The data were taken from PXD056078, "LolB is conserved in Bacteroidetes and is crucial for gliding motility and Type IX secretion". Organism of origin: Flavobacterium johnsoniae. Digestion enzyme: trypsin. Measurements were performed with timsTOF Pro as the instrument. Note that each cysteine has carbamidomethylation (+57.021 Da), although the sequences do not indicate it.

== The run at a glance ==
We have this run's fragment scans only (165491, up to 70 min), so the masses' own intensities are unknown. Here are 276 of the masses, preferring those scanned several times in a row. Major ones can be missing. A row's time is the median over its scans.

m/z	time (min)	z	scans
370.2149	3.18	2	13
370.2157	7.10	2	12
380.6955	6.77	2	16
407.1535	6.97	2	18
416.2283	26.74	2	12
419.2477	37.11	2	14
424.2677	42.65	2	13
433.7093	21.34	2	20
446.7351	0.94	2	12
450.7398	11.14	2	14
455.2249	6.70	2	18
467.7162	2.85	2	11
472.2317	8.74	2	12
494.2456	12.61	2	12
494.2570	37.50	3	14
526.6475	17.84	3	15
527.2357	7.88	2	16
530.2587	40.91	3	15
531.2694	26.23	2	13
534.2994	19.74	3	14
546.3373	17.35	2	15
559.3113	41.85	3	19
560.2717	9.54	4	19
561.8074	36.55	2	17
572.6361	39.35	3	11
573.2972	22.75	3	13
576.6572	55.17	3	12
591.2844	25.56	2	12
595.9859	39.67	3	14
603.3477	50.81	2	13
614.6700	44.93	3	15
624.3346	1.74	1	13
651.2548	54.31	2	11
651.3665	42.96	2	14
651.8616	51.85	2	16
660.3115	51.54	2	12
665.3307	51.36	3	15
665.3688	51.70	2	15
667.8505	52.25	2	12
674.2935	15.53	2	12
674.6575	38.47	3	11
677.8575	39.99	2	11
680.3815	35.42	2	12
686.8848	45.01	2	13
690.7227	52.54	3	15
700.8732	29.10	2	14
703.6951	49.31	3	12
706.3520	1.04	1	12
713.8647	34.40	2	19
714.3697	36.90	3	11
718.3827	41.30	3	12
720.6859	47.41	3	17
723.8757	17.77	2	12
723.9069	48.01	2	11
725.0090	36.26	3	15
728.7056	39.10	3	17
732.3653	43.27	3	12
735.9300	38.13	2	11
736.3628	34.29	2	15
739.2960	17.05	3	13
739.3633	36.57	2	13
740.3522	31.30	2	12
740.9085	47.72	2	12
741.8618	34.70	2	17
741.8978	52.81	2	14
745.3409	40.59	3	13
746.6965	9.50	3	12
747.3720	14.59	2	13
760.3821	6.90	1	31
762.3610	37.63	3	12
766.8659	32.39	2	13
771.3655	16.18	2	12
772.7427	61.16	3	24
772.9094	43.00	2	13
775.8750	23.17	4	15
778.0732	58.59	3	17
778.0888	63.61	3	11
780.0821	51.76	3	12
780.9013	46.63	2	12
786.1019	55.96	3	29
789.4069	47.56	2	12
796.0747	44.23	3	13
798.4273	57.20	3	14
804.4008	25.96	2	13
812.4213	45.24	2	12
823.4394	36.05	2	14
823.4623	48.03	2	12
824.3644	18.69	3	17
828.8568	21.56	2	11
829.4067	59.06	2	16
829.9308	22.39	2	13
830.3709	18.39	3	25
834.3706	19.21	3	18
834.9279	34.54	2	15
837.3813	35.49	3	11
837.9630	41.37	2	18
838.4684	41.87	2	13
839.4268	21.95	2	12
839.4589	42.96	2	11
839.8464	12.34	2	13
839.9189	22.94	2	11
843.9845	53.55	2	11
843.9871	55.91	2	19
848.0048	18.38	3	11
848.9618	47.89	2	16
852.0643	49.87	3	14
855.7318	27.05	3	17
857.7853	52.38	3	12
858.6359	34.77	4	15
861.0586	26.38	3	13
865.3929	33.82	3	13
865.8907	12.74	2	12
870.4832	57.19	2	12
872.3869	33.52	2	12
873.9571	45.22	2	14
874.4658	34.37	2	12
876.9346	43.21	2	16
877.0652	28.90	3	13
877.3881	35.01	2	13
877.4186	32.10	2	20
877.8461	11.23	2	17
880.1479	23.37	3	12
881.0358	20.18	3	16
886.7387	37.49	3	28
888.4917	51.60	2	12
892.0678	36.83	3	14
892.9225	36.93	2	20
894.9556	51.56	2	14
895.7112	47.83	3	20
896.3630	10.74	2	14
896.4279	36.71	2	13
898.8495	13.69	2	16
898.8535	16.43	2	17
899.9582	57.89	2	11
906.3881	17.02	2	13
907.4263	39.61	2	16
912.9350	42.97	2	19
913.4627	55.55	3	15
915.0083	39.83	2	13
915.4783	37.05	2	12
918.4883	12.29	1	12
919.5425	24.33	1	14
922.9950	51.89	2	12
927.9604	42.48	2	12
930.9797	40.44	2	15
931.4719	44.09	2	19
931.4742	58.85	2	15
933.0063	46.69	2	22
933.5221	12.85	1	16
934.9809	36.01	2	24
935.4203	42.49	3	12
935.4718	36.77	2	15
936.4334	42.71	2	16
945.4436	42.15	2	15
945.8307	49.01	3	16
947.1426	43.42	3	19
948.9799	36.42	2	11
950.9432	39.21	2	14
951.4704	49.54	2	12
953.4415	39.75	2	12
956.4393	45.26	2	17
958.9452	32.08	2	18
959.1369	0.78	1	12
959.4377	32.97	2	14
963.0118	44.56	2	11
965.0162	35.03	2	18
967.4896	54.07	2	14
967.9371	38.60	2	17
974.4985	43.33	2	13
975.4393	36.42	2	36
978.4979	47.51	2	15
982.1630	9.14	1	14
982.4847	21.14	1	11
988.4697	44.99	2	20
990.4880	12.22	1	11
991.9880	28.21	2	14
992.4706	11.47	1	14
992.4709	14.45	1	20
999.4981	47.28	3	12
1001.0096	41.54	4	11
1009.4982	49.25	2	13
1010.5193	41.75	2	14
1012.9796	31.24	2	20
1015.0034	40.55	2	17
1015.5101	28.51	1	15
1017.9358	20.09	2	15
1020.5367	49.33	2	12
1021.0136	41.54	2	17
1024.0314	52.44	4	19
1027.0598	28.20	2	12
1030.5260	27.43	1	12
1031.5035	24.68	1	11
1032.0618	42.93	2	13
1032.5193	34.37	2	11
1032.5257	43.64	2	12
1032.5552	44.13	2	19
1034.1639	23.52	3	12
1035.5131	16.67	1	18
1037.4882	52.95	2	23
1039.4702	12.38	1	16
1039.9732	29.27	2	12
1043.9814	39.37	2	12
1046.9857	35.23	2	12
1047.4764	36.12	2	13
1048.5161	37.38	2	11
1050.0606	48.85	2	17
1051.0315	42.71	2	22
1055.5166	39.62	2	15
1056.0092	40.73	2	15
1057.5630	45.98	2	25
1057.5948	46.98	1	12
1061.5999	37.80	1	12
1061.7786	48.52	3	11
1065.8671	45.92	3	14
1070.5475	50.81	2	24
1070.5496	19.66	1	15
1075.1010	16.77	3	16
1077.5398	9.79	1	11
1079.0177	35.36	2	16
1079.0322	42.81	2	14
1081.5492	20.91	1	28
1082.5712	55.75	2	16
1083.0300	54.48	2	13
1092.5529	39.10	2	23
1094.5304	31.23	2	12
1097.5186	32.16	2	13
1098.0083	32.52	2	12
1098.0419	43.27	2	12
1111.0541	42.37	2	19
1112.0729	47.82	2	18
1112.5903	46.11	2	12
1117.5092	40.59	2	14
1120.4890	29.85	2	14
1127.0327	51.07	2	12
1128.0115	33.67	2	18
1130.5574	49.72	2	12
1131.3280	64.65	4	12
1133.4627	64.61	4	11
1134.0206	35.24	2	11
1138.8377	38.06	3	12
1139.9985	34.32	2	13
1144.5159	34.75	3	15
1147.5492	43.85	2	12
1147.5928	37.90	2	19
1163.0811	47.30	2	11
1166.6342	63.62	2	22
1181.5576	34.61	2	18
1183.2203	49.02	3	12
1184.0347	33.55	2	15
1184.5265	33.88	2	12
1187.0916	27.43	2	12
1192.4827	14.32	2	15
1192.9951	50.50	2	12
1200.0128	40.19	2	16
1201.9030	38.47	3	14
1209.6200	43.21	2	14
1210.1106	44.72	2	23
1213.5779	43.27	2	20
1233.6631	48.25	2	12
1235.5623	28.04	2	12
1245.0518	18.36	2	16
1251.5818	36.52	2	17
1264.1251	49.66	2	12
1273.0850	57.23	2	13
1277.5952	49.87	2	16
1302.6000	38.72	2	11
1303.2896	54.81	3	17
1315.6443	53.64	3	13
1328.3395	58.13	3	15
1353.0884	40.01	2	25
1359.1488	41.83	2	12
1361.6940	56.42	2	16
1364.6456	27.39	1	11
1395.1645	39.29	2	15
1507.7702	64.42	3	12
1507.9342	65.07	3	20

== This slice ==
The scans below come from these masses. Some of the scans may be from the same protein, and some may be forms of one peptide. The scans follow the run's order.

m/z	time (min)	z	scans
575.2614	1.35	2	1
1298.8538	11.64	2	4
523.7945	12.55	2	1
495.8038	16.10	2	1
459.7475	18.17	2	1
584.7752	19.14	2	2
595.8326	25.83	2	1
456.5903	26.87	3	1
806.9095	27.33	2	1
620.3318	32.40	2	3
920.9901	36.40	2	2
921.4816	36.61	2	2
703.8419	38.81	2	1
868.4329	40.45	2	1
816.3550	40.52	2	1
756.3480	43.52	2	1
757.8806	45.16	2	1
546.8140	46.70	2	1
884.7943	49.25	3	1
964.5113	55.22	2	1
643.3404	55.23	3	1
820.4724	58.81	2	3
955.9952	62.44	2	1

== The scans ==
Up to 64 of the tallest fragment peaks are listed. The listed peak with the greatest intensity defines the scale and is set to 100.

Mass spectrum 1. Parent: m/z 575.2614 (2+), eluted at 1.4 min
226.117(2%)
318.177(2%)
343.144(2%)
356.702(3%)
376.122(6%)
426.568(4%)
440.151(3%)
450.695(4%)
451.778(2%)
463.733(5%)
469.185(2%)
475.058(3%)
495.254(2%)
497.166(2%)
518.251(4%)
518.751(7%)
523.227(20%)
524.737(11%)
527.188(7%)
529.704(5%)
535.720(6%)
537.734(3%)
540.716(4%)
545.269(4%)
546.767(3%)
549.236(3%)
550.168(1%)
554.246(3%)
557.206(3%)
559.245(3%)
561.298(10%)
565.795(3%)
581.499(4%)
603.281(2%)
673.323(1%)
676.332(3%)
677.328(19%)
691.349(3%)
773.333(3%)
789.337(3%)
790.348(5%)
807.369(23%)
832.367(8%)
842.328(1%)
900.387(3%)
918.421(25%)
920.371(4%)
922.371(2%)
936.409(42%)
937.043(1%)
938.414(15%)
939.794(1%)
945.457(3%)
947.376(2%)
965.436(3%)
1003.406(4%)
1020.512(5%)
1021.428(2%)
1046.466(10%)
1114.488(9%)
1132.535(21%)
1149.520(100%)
Ion assignments: y3 +NGK (318.177); y5 +KD (561.298); y6 +D (676.332); y7 +M (807.369); y8 +E (936.409); y9^2 +V (518.251); b7 (832.367); b9 +NG (1003.406); y7-NH3 (790.348); p (1149.520)
Plausible peptides:
#1 NVEMDKDNGK (prob. 99%)
From: Phosphate-selective porin O and P (Fjoh_0105, A5FNS6)

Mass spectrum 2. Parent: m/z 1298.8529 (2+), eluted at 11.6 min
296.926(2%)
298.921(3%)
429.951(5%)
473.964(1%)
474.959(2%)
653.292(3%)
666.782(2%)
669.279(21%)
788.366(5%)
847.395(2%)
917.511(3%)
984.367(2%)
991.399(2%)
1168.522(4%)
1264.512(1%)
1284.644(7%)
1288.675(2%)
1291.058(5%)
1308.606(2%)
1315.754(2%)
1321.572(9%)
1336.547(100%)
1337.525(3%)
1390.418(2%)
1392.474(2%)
Ion assignments: none made
Plausible peptides: unknown

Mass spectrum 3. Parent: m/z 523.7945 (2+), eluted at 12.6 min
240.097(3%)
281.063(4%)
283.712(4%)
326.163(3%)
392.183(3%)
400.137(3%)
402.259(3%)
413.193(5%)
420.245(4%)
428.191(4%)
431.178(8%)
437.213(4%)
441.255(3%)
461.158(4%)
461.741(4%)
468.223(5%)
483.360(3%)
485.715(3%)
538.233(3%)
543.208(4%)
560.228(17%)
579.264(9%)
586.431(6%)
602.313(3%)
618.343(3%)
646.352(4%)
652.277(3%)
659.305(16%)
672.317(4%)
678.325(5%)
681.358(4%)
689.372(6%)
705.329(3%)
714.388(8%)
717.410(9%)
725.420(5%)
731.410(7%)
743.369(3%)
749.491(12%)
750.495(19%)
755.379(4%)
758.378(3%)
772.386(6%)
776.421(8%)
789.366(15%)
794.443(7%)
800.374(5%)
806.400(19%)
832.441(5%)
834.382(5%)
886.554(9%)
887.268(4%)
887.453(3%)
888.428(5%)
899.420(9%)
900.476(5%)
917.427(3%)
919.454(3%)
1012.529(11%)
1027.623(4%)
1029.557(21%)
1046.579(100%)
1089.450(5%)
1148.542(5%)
Ion assignments: y5 (586.431); y6 +Y (749.491); y7 +H (886.554); b3 +CHY (461.158); b4 +V (560.228); b5 +V (659.305); b6 +L (772.386); b7 +K (900.476); p (1046.579)
Plausible peptides:
#1 CHYVVLKK (prob. 99%)
From: BatD-like protein (Fjoh_0722, A5FM14)

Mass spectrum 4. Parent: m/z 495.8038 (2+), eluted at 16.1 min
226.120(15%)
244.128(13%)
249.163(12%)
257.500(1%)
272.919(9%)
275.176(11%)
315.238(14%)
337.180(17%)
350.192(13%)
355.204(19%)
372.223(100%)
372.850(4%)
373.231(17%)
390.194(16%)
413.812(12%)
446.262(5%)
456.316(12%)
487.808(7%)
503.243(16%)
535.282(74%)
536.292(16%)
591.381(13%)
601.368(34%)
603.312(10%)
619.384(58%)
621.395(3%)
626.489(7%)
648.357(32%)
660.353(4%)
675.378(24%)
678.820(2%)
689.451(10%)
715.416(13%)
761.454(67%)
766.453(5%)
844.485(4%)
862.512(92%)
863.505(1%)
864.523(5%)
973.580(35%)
Ion assignments: y2 +QK (275.176); y3 +P (372.223); y4 +Y (535.282); y6 +IL (761.454); y7 +T (862.512); b4 (456.316); b5 +Y (619.384); b7 +PQ (844.485); y3-NH3 (355.204); b5-H2O (601.368); a3 (315.238); a5 (591.381); int(PQ) (226.120)
Plausible peptides:
#1 KTILYPQK (prob. 99%)
From: BatD-like protein (Fjoh_0722, A5FM14)

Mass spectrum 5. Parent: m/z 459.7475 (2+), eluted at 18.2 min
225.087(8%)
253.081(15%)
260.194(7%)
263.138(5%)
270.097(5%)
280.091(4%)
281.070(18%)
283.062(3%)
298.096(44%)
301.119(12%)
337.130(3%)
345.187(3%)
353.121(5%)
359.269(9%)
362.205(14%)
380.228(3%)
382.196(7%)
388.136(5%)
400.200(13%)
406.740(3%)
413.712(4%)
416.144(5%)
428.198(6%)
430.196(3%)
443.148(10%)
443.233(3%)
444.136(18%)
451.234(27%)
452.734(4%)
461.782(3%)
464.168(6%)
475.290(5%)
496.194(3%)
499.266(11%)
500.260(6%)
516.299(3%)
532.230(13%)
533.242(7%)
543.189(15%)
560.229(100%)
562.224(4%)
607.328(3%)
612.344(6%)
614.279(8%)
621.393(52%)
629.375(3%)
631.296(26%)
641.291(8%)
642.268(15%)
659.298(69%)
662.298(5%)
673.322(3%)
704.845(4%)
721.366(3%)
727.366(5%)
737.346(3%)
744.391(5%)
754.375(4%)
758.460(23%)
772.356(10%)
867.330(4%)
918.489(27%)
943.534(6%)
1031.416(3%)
Relative to scan 3, the neutral mass is about 128.09 Da lighter. Shared peaks include that scan's b4 and b5. Shifted by that mass: scan 3's y6 to 621.393 (y5 here), y7 to 758.460 (y6 here).
Ion assignments: y2 +LK (260.194); y3 +V (359.269); y5 +YV (621.393); y6 +H (758.460); b2 +CH (298.096); b4 +YV (560.229); b5 +V (659.298); b2-H2O (280.091); b3-H2O (443.148); b5-H2O (641.291); b6-H2O (754.375); a2 (270.097); a4 (532.230); p-NH3^2 (451.234); p (918.489); int(YV) (263.138); int(YVV) (362.205); int(HYV) (400.200); int(YVVL) (475.290); int(HYVV) (499.266)
Plausible peptides:
#1 CHYVVLK (prob. 95%)
From: BatD-like protein (Fjoh_0722, A5FM14)

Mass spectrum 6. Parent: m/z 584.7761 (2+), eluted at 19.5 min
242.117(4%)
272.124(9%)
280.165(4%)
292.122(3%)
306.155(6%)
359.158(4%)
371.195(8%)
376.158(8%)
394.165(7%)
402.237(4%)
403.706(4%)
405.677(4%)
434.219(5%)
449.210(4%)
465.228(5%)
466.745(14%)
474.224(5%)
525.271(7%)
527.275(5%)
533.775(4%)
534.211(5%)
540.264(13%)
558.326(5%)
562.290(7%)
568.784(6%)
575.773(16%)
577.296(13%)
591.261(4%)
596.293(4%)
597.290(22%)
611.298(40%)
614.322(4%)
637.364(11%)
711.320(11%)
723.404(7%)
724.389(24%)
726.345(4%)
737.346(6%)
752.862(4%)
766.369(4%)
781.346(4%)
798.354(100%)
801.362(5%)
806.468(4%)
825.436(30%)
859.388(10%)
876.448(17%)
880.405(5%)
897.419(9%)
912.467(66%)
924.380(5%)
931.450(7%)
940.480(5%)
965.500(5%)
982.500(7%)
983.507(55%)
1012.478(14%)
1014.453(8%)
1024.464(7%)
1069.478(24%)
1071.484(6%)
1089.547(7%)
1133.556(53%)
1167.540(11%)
Ion assignments: y2 +MR (306.155); y3 +Q (434.219); y4 +Y (597.290); y5 +N (711.320); y6 +S (798.354); y7 +V (897.419); y7^2 (449.210); y9 +GD (1069.478); b3 +VGD (272.124); b4 +V (371.195); y7-NH3 (880.405); p-H2O^2 (575.773); int(GDVS) (359.158)
Plausible peptides:
#1 VGDVSNYQMR (prob. 99%)
From: Phosphate-selective porin O and P (Fjoh_0105, A5FNS6)

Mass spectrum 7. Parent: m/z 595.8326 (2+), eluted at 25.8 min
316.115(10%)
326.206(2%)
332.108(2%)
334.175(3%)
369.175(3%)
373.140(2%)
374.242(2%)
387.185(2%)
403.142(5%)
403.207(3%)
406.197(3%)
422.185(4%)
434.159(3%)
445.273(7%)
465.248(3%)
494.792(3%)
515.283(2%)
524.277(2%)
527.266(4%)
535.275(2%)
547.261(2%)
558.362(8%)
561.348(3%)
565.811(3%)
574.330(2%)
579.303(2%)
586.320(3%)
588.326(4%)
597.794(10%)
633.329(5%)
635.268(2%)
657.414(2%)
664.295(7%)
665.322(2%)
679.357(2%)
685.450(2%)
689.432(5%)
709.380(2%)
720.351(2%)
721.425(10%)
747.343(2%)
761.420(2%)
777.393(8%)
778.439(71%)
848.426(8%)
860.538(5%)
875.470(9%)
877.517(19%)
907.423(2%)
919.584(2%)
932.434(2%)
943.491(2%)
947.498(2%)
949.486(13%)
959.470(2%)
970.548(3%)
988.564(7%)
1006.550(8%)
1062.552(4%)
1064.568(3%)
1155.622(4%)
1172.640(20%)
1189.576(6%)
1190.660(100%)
Ion assignments: y3 +SCR (422.185); y4 +L (535.275); y6 +LE (777.393); y7 +A (848.426); y8 +T (949.486); y9 +L (1062.552); y8-NH3 (932.434); b3-NH3 (326.206); p (1190.660)
Plausible peptides:
#1 KLTALELSCR (prob. 90%)
From: Phosphate-selective porin O and P (Fjoh_0105, A5FNS6)
Another precursor seems to contribute: GEEVGYIAVQK, 2+, precursor 596.81. Ions: b3 (316.115); y3 (374.242); y5 (558.362); b6 (635.268); y6 (721.425); y8 (877.517)

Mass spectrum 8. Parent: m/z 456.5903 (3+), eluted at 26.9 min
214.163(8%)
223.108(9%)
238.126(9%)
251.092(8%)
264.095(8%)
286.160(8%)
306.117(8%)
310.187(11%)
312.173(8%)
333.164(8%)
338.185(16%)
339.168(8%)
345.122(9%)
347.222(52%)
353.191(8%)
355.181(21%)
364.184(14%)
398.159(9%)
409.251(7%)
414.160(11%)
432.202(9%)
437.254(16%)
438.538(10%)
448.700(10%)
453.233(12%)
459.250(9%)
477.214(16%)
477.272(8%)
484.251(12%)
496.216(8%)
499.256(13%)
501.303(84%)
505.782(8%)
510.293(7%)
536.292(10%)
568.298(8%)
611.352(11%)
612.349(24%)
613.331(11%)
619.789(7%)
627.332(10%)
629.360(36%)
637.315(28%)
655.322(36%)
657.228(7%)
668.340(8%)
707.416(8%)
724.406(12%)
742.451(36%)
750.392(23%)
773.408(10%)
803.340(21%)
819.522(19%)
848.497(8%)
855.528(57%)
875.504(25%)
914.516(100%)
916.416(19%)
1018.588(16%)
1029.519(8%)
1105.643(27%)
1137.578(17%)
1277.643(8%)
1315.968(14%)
Ion assignments: y4 (501.303); y5 +Q (629.360); y6 +L (742.451); y7 +I (855.528); y8 +Y (1018.588); y9 +S (1105.643); y5-H2O (611.352); int(SYI) (364.184); int(SYIL) (477.272)
Plausible peptides:
#1 VYSYILQPEKK (prob. 99%)
From: BatD-like protein (Fjoh_0722, A5FM14)

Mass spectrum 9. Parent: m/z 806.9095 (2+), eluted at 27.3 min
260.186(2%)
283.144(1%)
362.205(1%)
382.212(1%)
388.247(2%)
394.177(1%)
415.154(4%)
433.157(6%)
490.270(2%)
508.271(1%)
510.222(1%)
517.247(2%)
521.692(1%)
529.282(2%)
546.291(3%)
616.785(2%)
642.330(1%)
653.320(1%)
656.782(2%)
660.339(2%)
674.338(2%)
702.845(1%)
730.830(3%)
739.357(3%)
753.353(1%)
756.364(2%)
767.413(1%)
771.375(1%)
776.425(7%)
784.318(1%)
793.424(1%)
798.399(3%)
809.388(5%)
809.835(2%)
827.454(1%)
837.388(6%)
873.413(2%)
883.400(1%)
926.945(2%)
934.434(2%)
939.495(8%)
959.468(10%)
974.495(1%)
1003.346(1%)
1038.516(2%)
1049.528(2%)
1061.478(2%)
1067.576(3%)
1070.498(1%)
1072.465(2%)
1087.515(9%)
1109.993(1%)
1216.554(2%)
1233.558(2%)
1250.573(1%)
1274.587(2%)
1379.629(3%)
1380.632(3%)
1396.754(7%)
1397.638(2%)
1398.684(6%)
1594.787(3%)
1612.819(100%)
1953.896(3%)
Ion assignments: y6 (776.425); y7 +Y (939.495); y8 +K (1067.576); y11 +SEI (1396.754); b4 (433.157); b6 +IK (674.338); b7 +Y (837.388); b8 +P (934.434); b4-H2O (415.154); p-NH3^2 (798.399); p (1612.819)
Plausible peptides:
#1 TDSEIKYPQYQLK (prob. 99%)
From: Phosphate-selective porin O and P (Fjoh_0105, A5FNS6)

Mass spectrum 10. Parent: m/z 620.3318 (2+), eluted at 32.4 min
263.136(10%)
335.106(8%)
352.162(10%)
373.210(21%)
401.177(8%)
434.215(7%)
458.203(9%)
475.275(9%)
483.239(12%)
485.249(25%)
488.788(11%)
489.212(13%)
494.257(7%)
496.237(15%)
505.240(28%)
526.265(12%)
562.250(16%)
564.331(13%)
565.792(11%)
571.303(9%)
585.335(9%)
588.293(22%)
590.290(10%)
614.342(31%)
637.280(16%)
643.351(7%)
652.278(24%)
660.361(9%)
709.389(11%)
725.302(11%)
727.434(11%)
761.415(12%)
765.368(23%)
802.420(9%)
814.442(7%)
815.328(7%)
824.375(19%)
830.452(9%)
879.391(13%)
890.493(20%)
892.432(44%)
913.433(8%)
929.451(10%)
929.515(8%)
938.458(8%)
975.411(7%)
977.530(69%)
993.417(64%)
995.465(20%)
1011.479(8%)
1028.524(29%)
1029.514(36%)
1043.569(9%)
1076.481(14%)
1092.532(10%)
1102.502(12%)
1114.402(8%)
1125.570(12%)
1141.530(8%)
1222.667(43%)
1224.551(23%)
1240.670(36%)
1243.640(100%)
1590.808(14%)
Relative to scan 8, this peptide measures about 128.10 Da lighter. Moved by the same mass: that scan's y4 to 373.210 (y3 here), y6 to 614.342 (y5 here), y7 to 727.434 (y6 here), y8 to 890.493 (y7 here), y9 to 977.530 (y8 here).
Ion assignments: y3 +PEK (373.210); y5 +LQ (614.342); y6 +I (727.434); y7 +Y (890.493); y8 +S (977.530); b2 +VY (263.136)
Plausible peptides:
#1 VYSYILQPEK (prob. 90%)
From: BatD-like protein (Fjoh_0722, A5FM14)

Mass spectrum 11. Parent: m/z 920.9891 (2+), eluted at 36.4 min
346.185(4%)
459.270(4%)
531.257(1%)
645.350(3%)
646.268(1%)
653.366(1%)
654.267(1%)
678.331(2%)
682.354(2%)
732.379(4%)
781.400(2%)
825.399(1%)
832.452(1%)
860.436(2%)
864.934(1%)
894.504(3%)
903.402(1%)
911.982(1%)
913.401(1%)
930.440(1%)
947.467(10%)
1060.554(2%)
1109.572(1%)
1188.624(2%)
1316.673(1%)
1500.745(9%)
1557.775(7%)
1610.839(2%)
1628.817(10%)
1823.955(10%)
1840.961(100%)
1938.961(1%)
Ion assignments: y3 +NGR (346.185); y4 +I (459.270); y5 +W (645.350); y6 +S (732.379); y7 +Q (860.436); y8 +S (947.467); y9 +I (1060.554); y10 +Q (1188.624); y11 +Q (1316.673); y13 +PS (1500.745); y14 +G (1557.775); y15 +A (1628.817); b7 (653.366); b9 +QI (894.504); y8-NH3 (930.440); p-H2O^2 (911.982); p (1840.961)
Plausible peptides:
#1 LVAGPSQQISQSWINGR (prob. 99%)
From: BatD-like protein (Fjoh_0722, A5FM14)

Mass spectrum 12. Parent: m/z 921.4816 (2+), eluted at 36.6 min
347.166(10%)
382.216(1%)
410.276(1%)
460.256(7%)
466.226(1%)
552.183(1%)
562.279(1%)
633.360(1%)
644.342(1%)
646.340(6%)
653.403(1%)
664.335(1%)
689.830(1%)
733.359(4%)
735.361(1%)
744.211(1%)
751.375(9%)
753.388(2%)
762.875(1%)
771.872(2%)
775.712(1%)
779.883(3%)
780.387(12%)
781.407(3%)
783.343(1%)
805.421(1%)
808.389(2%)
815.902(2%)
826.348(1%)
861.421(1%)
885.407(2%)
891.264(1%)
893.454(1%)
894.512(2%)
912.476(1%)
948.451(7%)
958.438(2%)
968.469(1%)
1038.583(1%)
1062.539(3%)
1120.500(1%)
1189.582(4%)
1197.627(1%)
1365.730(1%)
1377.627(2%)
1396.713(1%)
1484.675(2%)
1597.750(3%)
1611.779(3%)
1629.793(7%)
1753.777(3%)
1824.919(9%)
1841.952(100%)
Compared with scan 11, this peptide measures about 0.98 Da heavier. The peaks in common include scan 11's b9. Shifted by that mass: scan 11's y3 to 347.166, y4 to 460.256, y5 to 646.340, y6 to 733.359, y7 to 861.421.
Ion assignments: y3 +N[Deamidated]GR (347.166); y4 +I (460.256); y5 +W (646.340); y6 +S (733.359); y7 +Q (861.421); y8 +S (948.451); y10 +QI (1189.582); y13^2 +PSQ (751.375); y14^2 +G (779.883); y15 +A (1629.793); b8 (781.407); b9 +I (894.512); y8-NH3^2 (466.226); y15-H2O (1611.779); p-H2O^2 (912.476); p (1841.952)
Plausible peptides:
#1 LVAGPSQQISQSWIN[Deamidated]GR (prob. 95%)
From: BatD-like protein (Fjoh_0722, A5FM14)

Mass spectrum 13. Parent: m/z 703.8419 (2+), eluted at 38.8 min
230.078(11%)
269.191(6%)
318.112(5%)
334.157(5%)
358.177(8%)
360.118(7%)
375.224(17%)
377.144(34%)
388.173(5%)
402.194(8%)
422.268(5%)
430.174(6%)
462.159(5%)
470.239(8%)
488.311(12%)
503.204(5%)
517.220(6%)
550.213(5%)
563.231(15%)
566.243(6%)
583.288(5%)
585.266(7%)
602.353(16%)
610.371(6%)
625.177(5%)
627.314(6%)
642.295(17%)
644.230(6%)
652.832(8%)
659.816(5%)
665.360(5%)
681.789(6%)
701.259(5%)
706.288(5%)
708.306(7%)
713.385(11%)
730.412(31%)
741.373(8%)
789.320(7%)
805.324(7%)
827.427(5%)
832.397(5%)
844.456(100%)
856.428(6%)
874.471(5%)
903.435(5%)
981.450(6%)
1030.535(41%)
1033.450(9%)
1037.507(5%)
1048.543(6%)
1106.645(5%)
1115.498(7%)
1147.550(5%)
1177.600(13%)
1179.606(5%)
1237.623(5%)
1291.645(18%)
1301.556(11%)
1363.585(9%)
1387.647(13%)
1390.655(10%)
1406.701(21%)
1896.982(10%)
Ion assignments: y3 +DIK (375.224); y4 +I (488.311); y5 +N (602.353); y6 +Q (730.412); y7 +N (844.456); y8 +W (1030.535); y9 +F (1177.600); b2 +ND (230.078); b3 +F (377.144); b4 +W (563.231); b6 +NQ (805.324); y6-NH3 (713.385); y7-NH3 (827.427); b3-NH3 (360.118); int(FW) (334.157); int(NQNI) (470.239)
Plausible peptides:
#1 NDFWNQNIDIK (prob. 99%)
From: BatD-like protein (Fjoh_0722, A5FM14)

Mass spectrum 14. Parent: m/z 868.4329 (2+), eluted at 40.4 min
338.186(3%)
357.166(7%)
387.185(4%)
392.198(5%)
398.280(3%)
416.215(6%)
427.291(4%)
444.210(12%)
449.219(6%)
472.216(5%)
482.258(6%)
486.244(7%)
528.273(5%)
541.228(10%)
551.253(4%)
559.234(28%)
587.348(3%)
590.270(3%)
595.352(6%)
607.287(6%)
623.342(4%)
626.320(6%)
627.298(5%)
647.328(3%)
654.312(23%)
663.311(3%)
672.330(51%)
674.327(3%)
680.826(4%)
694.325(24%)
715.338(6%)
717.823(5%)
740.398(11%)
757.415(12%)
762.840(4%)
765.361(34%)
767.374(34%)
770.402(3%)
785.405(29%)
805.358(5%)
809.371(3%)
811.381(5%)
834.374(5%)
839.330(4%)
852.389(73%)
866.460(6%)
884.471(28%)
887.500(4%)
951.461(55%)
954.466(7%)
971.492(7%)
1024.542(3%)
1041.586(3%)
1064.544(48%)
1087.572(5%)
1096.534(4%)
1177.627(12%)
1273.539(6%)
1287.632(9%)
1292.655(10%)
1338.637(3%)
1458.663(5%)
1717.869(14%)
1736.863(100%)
Ion assignments: y3 +NMK (392.198); y4 +G (449.219); y6 +GT (607.287); y7 +S (694.325); y8 +A (765.361); y9 +S (852.389); y10 +V (951.461); y11 +L (1064.544); y12 +L (1177.627); y13 +D (1292.655); b5 (444.210); b6 +D (559.234); b7 +L (672.330); b8 +L (785.405); b9 +V (884.471); b14 (1287.632); y6-NH3 (590.270); y9-H2O (834.374); b6-H2O (541.228); b7-H2O (654.312); b9-H2O (866.460); b11-H2O (1024.542); a5 (416.215); a8 (757.415)
Plausible peptides:
#1 SGEGLDLLVSASGTGNMK (prob. 50%)
#2 SGEGLDLIVSASGTGNMK (prob. 50%)
From: BatD-like protein (Fjoh_0722, A5FM14)

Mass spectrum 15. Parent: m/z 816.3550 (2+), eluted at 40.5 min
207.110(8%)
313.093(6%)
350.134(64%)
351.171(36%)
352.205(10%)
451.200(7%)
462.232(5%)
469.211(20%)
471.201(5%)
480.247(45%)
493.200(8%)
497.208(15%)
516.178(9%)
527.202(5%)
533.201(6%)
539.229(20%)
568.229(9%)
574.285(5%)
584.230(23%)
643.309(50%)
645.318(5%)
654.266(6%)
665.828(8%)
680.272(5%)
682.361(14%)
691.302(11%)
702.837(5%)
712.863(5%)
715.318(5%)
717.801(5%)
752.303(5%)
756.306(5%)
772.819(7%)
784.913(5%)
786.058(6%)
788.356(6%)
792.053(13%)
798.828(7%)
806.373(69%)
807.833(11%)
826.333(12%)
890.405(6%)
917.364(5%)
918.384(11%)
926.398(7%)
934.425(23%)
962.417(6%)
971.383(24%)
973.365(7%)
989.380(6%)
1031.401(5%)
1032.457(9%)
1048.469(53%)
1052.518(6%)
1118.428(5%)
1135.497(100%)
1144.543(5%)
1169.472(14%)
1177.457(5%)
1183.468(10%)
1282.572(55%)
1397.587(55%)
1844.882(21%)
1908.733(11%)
Ion assignments: y4 (480.247); y5 +Y (643.309); y6 +Y (806.373); y7 +Q (934.425); y8 +N (1048.469); y9 +S (1135.497); y10 +F (1282.572); y11 +D (1397.587); b3 +SFD (350.134); b4 +F (497.208); b5 +S (584.230); b7 +NQ (826.333); y4-H2O (462.232); y6-H2O (788.356); b6-H2O (680.272); b8-H2O (971.383); a2 (207.110); p-NH3^2 (807.833); int(SNQY) (493.200)
Plausible peptides:
#1 SFDFSNQYYEFGK (prob. 99%)
From: Phosphate-selective porin O and P (Fjoh_0105, A5FNS6)

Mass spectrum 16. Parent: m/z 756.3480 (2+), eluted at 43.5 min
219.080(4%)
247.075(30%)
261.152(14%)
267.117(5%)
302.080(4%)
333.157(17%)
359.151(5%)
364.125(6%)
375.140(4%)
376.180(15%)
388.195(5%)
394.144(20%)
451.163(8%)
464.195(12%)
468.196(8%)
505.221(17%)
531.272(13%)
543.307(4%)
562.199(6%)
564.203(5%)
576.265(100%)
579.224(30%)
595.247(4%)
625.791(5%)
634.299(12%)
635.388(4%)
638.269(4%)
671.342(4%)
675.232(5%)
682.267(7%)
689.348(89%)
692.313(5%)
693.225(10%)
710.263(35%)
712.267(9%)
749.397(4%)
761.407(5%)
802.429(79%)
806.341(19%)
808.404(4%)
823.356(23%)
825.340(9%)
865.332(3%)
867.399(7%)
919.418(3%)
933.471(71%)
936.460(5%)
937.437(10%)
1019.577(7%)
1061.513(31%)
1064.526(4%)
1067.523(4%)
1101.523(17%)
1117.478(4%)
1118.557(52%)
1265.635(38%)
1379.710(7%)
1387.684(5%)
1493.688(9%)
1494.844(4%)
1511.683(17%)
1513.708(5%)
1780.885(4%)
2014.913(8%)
Ion assignments: y2 +NK (261.152); y3 +D (376.180); y4 +E (505.221); y5 +A (576.265); y6 +I (689.348); y7 +I (802.429); y8 +M (933.471); y9 +Q (1061.513); y9^2 (531.272); y10 +G (1118.557); y11 +F (1265.635); b2 +DM (247.075); b3 +F (394.144); b4 +G (451.163); b5 +Q (579.224); b6 +M (710.263); b7 +I (823.356); y3-NH3 (359.151); y6-H2O (671.342); y10-NH3 (1101.523); b5-NH3 (562.199); b6-NH3 (693.225); b8-NH3 (919.418); a2 (219.080); a6 (682.267); p (1511.683); int(FGQ) (333.157); int(MFGQ) (464.195)
Plausible peptides:
#1 DMFGQMIIAEDNK (prob. 99%)
From: BatD-like protein (Fjoh_0722, A5FM14)

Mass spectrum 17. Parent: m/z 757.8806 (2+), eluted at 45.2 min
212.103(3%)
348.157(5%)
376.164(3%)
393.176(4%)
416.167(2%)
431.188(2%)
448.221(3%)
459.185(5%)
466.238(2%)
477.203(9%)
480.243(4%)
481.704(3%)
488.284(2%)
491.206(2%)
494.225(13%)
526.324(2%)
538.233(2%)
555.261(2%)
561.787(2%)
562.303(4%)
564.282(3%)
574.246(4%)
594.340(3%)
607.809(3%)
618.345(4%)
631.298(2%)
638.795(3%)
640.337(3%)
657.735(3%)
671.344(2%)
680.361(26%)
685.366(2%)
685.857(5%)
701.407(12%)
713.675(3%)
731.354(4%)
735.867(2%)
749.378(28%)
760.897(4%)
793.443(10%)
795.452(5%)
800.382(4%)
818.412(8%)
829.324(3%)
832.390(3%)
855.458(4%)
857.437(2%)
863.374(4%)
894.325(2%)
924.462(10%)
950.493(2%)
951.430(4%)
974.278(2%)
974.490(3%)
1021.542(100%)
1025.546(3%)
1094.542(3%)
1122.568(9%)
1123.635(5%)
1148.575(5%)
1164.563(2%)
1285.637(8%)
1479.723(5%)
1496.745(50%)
Ion assignments: y4 (480.243); y6 +SL (680.361); y7 +I (793.443); y9 +PM (1021.542); y10 +T (1122.568); y10^2 (561.787); y11 +Y (1285.637); b3 +QTY (393.176); b4 +T (494.225); b10 (1164.563); b2-H2O (212.103); b4-NH3 (477.203); b5-NH3 (574.246); p-NH3^2 (749.378); int(PMISLE) (671.344)
Plausible peptides:
#1 QTYTPMISLEFGK (prob. 99%)
From: Phosphate-selective porin O and P (Fjoh_0105, A5FNS6)

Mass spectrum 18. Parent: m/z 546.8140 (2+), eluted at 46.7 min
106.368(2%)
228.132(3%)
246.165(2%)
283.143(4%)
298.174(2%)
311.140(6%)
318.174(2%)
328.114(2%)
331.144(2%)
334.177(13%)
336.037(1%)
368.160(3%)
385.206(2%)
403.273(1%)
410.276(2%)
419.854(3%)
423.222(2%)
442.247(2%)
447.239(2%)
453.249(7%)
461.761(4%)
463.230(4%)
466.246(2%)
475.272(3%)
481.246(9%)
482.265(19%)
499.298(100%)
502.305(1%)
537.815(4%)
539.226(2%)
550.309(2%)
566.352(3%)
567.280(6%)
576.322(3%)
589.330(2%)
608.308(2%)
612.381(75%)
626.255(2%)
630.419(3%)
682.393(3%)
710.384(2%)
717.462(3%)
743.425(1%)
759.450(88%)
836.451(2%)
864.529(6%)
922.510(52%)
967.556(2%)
Ion assignments: y4 (499.298); y5 +L (612.381); y6 +F (759.450); y7 +Y (922.510); y7^2 (461.761); b3 +GIY (334.177); b4 +F (481.246); y7-NH3^2 (453.249); b4-H2O (463.230); b5-H2O (576.322); int(NL) (228.132); int(YF-CO) (283.143); int(YF) (311.140)
Plausible peptides:
#1 GIYFLPNLR (prob. 99%)
From: Phosphate-selective porin O and P (Fjoh_0105, A5FNS6)

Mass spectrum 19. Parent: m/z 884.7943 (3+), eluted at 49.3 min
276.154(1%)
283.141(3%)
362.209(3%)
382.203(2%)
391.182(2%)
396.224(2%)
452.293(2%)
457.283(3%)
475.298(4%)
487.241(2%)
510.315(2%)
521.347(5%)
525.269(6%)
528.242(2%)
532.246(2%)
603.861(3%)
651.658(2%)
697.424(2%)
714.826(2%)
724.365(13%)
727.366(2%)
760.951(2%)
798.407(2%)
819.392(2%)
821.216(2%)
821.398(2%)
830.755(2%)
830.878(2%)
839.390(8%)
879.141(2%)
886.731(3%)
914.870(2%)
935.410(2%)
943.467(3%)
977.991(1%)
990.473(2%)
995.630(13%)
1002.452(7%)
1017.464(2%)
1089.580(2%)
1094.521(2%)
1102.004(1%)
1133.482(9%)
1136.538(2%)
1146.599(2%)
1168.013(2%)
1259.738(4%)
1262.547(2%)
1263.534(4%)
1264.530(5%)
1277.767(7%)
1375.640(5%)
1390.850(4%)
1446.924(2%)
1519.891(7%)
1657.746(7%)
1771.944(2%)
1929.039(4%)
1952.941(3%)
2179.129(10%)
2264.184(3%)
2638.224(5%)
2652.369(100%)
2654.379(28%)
Ion assignments: y2 +EK (276.154); y3 +D (391.182); y4 +H (528.242); y6 +PV (724.365); y7 +D (839.390); y8 +Y (1002.452); y9 +M (1133.482); y10 +E (1262.547); y11 +L (1375.640); y14 +PNA (1657.746); y17 +PVV (1952.941); b3 +LFT (362.209); b4 +L (475.298); b9 (995.630); b11^2 +PN (603.861); b12 +A (1277.767); b13 +L (1390.850); b14 +E (1519.891); b17 +MYD (1929.039); y12-H2O^2 (714.826); b4-H2O (457.283); b12-H2O (1259.738); p (2652.369); int(PNA) (283.141); int(PNAL) (396.224); int(PKPVV) (521.347); int(PNALE) (525.269)
Plausible peptides:
#1 LFTLPKPVVPNALEMYDPVHDEK (prob. 99%)
From: BatD-like protein (Fjoh_0722, A5FM14)

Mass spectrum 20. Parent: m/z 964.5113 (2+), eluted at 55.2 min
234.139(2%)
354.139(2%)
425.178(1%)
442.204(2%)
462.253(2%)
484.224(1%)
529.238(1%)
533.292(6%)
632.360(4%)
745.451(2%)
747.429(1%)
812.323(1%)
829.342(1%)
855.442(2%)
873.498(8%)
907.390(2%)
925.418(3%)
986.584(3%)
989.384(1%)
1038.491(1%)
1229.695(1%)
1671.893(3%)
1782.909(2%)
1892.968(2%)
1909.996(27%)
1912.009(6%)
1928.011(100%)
Ion assignments: y4 (462.253); y5 +A (533.292); y6 +V (632.360); y7 +L (745.451); y8 +Q (873.498); y9 +L (986.584); y17 (1671.893); b5 (442.204); b6 +S (529.238); b9 +GNE (829.342); y18-NH3 (1782.909); b4-NH3 (354.139); b5-NH3 (425.178); b9-NH3 (812.323); b11-NH3 (1038.491); p (1928.011)
Plausible peptides:
#1 QQGGASGNELLQLVAEVSK (prob. 99%)
From: BatD-like protein (Fjoh_0722, A5FM14)

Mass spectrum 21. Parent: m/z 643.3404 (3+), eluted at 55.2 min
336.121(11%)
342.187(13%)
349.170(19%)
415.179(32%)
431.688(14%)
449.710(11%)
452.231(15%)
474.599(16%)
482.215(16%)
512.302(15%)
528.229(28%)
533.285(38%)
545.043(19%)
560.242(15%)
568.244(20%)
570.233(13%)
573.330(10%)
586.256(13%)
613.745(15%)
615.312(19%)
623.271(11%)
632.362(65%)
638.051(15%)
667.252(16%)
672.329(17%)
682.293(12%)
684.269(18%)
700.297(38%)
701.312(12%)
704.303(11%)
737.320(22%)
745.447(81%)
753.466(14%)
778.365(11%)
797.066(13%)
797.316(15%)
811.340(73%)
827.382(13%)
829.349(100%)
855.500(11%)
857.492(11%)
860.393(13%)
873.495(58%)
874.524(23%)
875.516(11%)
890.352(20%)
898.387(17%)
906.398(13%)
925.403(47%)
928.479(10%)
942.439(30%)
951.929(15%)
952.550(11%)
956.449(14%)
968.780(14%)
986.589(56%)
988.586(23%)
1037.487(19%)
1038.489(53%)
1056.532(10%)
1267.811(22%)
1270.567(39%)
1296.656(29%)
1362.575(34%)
The same neutral mass as scan 20, at another charge and at about the same time. Recurring here: that scan's b9, y5, y6, y7, y8 and y9.
Ion assignments: y5 (533.285); y6 +V (632.362); y7 +L (745.447); y8 +Q (873.495); y9 +L (986.589); b7 (586.256); b8 +N (700.297); b9 +E (829.349); b10 +L (942.439); b13 +LQL (1296.656); y8-H2O (855.500); b7-H2O (568.244); b8-H2O (682.293); b9-H2O (811.340); b10-NH3 (925.403); b11-H2O (1037.487); b11-NH3 (1038.489)
Plausible peptides:
#1 QQGGASGNELLQLVAEVSK (prob. 90%)
From: BatD-like protein (Fjoh_0722, A5FM14)

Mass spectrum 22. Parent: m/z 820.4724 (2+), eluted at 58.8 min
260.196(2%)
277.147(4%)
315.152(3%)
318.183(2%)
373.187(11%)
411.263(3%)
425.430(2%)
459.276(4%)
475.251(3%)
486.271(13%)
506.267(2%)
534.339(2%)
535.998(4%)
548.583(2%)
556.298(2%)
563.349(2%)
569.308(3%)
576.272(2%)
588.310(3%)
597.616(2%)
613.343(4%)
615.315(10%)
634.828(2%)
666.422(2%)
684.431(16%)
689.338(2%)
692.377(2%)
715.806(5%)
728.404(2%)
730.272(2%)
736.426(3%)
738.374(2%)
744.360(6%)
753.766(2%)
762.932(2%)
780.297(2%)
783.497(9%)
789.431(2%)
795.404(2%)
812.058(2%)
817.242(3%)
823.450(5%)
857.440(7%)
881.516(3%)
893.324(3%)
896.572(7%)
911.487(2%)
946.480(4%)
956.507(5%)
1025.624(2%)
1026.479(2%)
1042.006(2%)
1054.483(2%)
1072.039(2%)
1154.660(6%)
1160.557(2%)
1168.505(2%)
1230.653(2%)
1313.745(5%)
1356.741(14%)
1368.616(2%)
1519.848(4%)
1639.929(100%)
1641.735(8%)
Ion assignments: y2 +IK (260.196); y6 (684.431); y7 +V (783.497); y8 +L (896.572); y9 +E (1025.624); y10 +E (1154.660); y13^2 +FGI (736.426); b4 (373.187); b5 +I (486.271); b6 +E (615.315); b7 +E (744.360); b8 +L (857.440); b9 +V (956.507); y6-H2O (666.422); y14-H2O^2 (762.932); p (1639.929); int(FGI) (318.183)
Plausible peptides:
#1 PAFGIEELVPVDIIK (prob. 99%)
From: Phosphate-selective porin O and P (Fjoh_0105, A5FNS6)

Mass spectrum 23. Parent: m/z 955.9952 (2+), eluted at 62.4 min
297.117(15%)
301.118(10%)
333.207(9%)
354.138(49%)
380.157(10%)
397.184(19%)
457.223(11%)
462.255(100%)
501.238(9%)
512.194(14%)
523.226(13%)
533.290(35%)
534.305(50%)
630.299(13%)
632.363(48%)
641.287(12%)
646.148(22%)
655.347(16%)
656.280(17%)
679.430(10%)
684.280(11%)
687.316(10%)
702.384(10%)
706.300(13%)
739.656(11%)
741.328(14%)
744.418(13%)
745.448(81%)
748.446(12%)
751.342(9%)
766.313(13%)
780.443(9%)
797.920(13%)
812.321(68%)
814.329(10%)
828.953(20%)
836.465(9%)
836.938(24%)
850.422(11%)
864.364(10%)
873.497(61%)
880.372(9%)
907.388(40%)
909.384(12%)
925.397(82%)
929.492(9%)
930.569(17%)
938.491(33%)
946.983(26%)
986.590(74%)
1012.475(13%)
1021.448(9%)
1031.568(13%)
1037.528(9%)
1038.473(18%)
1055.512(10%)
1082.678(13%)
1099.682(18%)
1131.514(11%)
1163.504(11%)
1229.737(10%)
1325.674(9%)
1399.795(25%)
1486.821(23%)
Compared with scan 21, this peptide measures about 17.02 Da lighter. Shared peaks include scan 21's y5, y6, y7, y8 and y9. Shifted by that mass: that scan's b9 to 812.321, b10 to 925.397.
Ion assignments: y3 +VSK (333.207); y4 +E (462.255); y5 +A (533.290); y6 +V (632.363); y7 +L (745.448); y8 +Q (873.497); y9 +L (986.590); y10 +L (1099.682); y13 +GNE (1399.795); y14 +S (1486.821); y17^2 +GGA (836.465); b3 +[Gln->pyro-Glu]-QQG (297.117); b4 +G (354.138); b9 (812.321); b10 +L (925.397); b11 +L (1038.473); b10-H2O (907.388); b11-NH3 (1021.448); p-H2O^2 (946.983)
Plausible peptides:
#1 [Gln->pyro-Glu]-QQGGASGNELLQLVAEVSK (prob. 99%)
From: BatD-like protein (Fjoh_0722, A5FM14)

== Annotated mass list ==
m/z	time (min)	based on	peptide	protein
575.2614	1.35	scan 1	NVEMDKDNGK	Phosphate-selective porin O and P (A5FNS6)
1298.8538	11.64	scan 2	unknown	-
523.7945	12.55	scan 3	CHYVVLKK	BatD-like protein (A5FM14)
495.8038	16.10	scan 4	KTILYPQK	BatD-like protein (A5FM14)
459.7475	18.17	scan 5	CHYVVLK	BatD-like protein (A5FM14)
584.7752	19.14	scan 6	VGDVSNYQMR	Phosphate-selective porin O and P (A5FNS6)
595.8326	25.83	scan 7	KLTALELSCR	Phosphate-selective porin O and P (A5FNS6)
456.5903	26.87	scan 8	VYSYILQPEKK	BatD-like protein (A5FM14)
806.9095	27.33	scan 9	TDSEIKYPQYQLK	Phosphate-selective porin O and P (A5FNS6)
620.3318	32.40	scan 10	VYSYILQPEK	BatD-like protein (A5FM14)
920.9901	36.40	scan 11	LVAGPSQQISQSWINGR	BatD-like protein (A5FM14)
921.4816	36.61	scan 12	LVAGPSQQISQSWIN[Deamidated]GR	BatD-like protein (A5FM14)
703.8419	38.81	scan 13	NDFWNQNIDIK	BatD-like protein (A5FM14)
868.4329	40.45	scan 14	SGEGLDLLVSASGTGNMK (I or L uncertain)	BatD-like protein (A5FM14)
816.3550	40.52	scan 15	SFDFSNQYYEFGK	Phosphate-selective porin O and P (A5FNS6)
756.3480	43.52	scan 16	DMFGQMIIAEDNK	BatD-like protein (A5FM14)
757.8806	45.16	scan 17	QTYTPMISLEFGK	Phosphate-selective porin O and P (A5FNS6)
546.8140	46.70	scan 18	GIYFLPNLR	Phosphate-selective porin O and P (A5FNS6)
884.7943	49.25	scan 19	LFTLPKPVVPNALEMYDPVHDEK	BatD-like protein (A5FM14)
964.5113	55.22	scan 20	QQGGASGNELLQLVAEVSK	BatD-like protein (A5FM14)
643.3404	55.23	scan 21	QQGGASGNELLQLVAEVSK	BatD-like protein (A5FM14)
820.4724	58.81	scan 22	PAFGIEELVPVDIIK	Phosphate-selective porin O and P (A5FNS6)
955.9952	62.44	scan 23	[Gln->pyro-Glu]-QQGGASGNELLQLVAEVSK	BatD-like protein (A5FM14)

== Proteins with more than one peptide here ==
- Scans 1, 6, 7, 9, 15, 17, 18 and 22: 8 peptides of Phosphate-selective porin O and P (Fjoh_0105, A5FNS6). These scans cover residues 32-44, 135-162, 198-207, 282-300, 307-316 and 332-344 of its 382 residues.
- Scans 3, 4, 5, 8, 10, 11, 12, 13, 14, 16, 19, 20, 21 and 23: 11 peptides of BatD-like protein (Fjoh_0722, A5FM14). These scans cover residues 59-75, 81-91, 132-150, 184-194, 208-222, 245-257 and 300-340 of its 584 residues.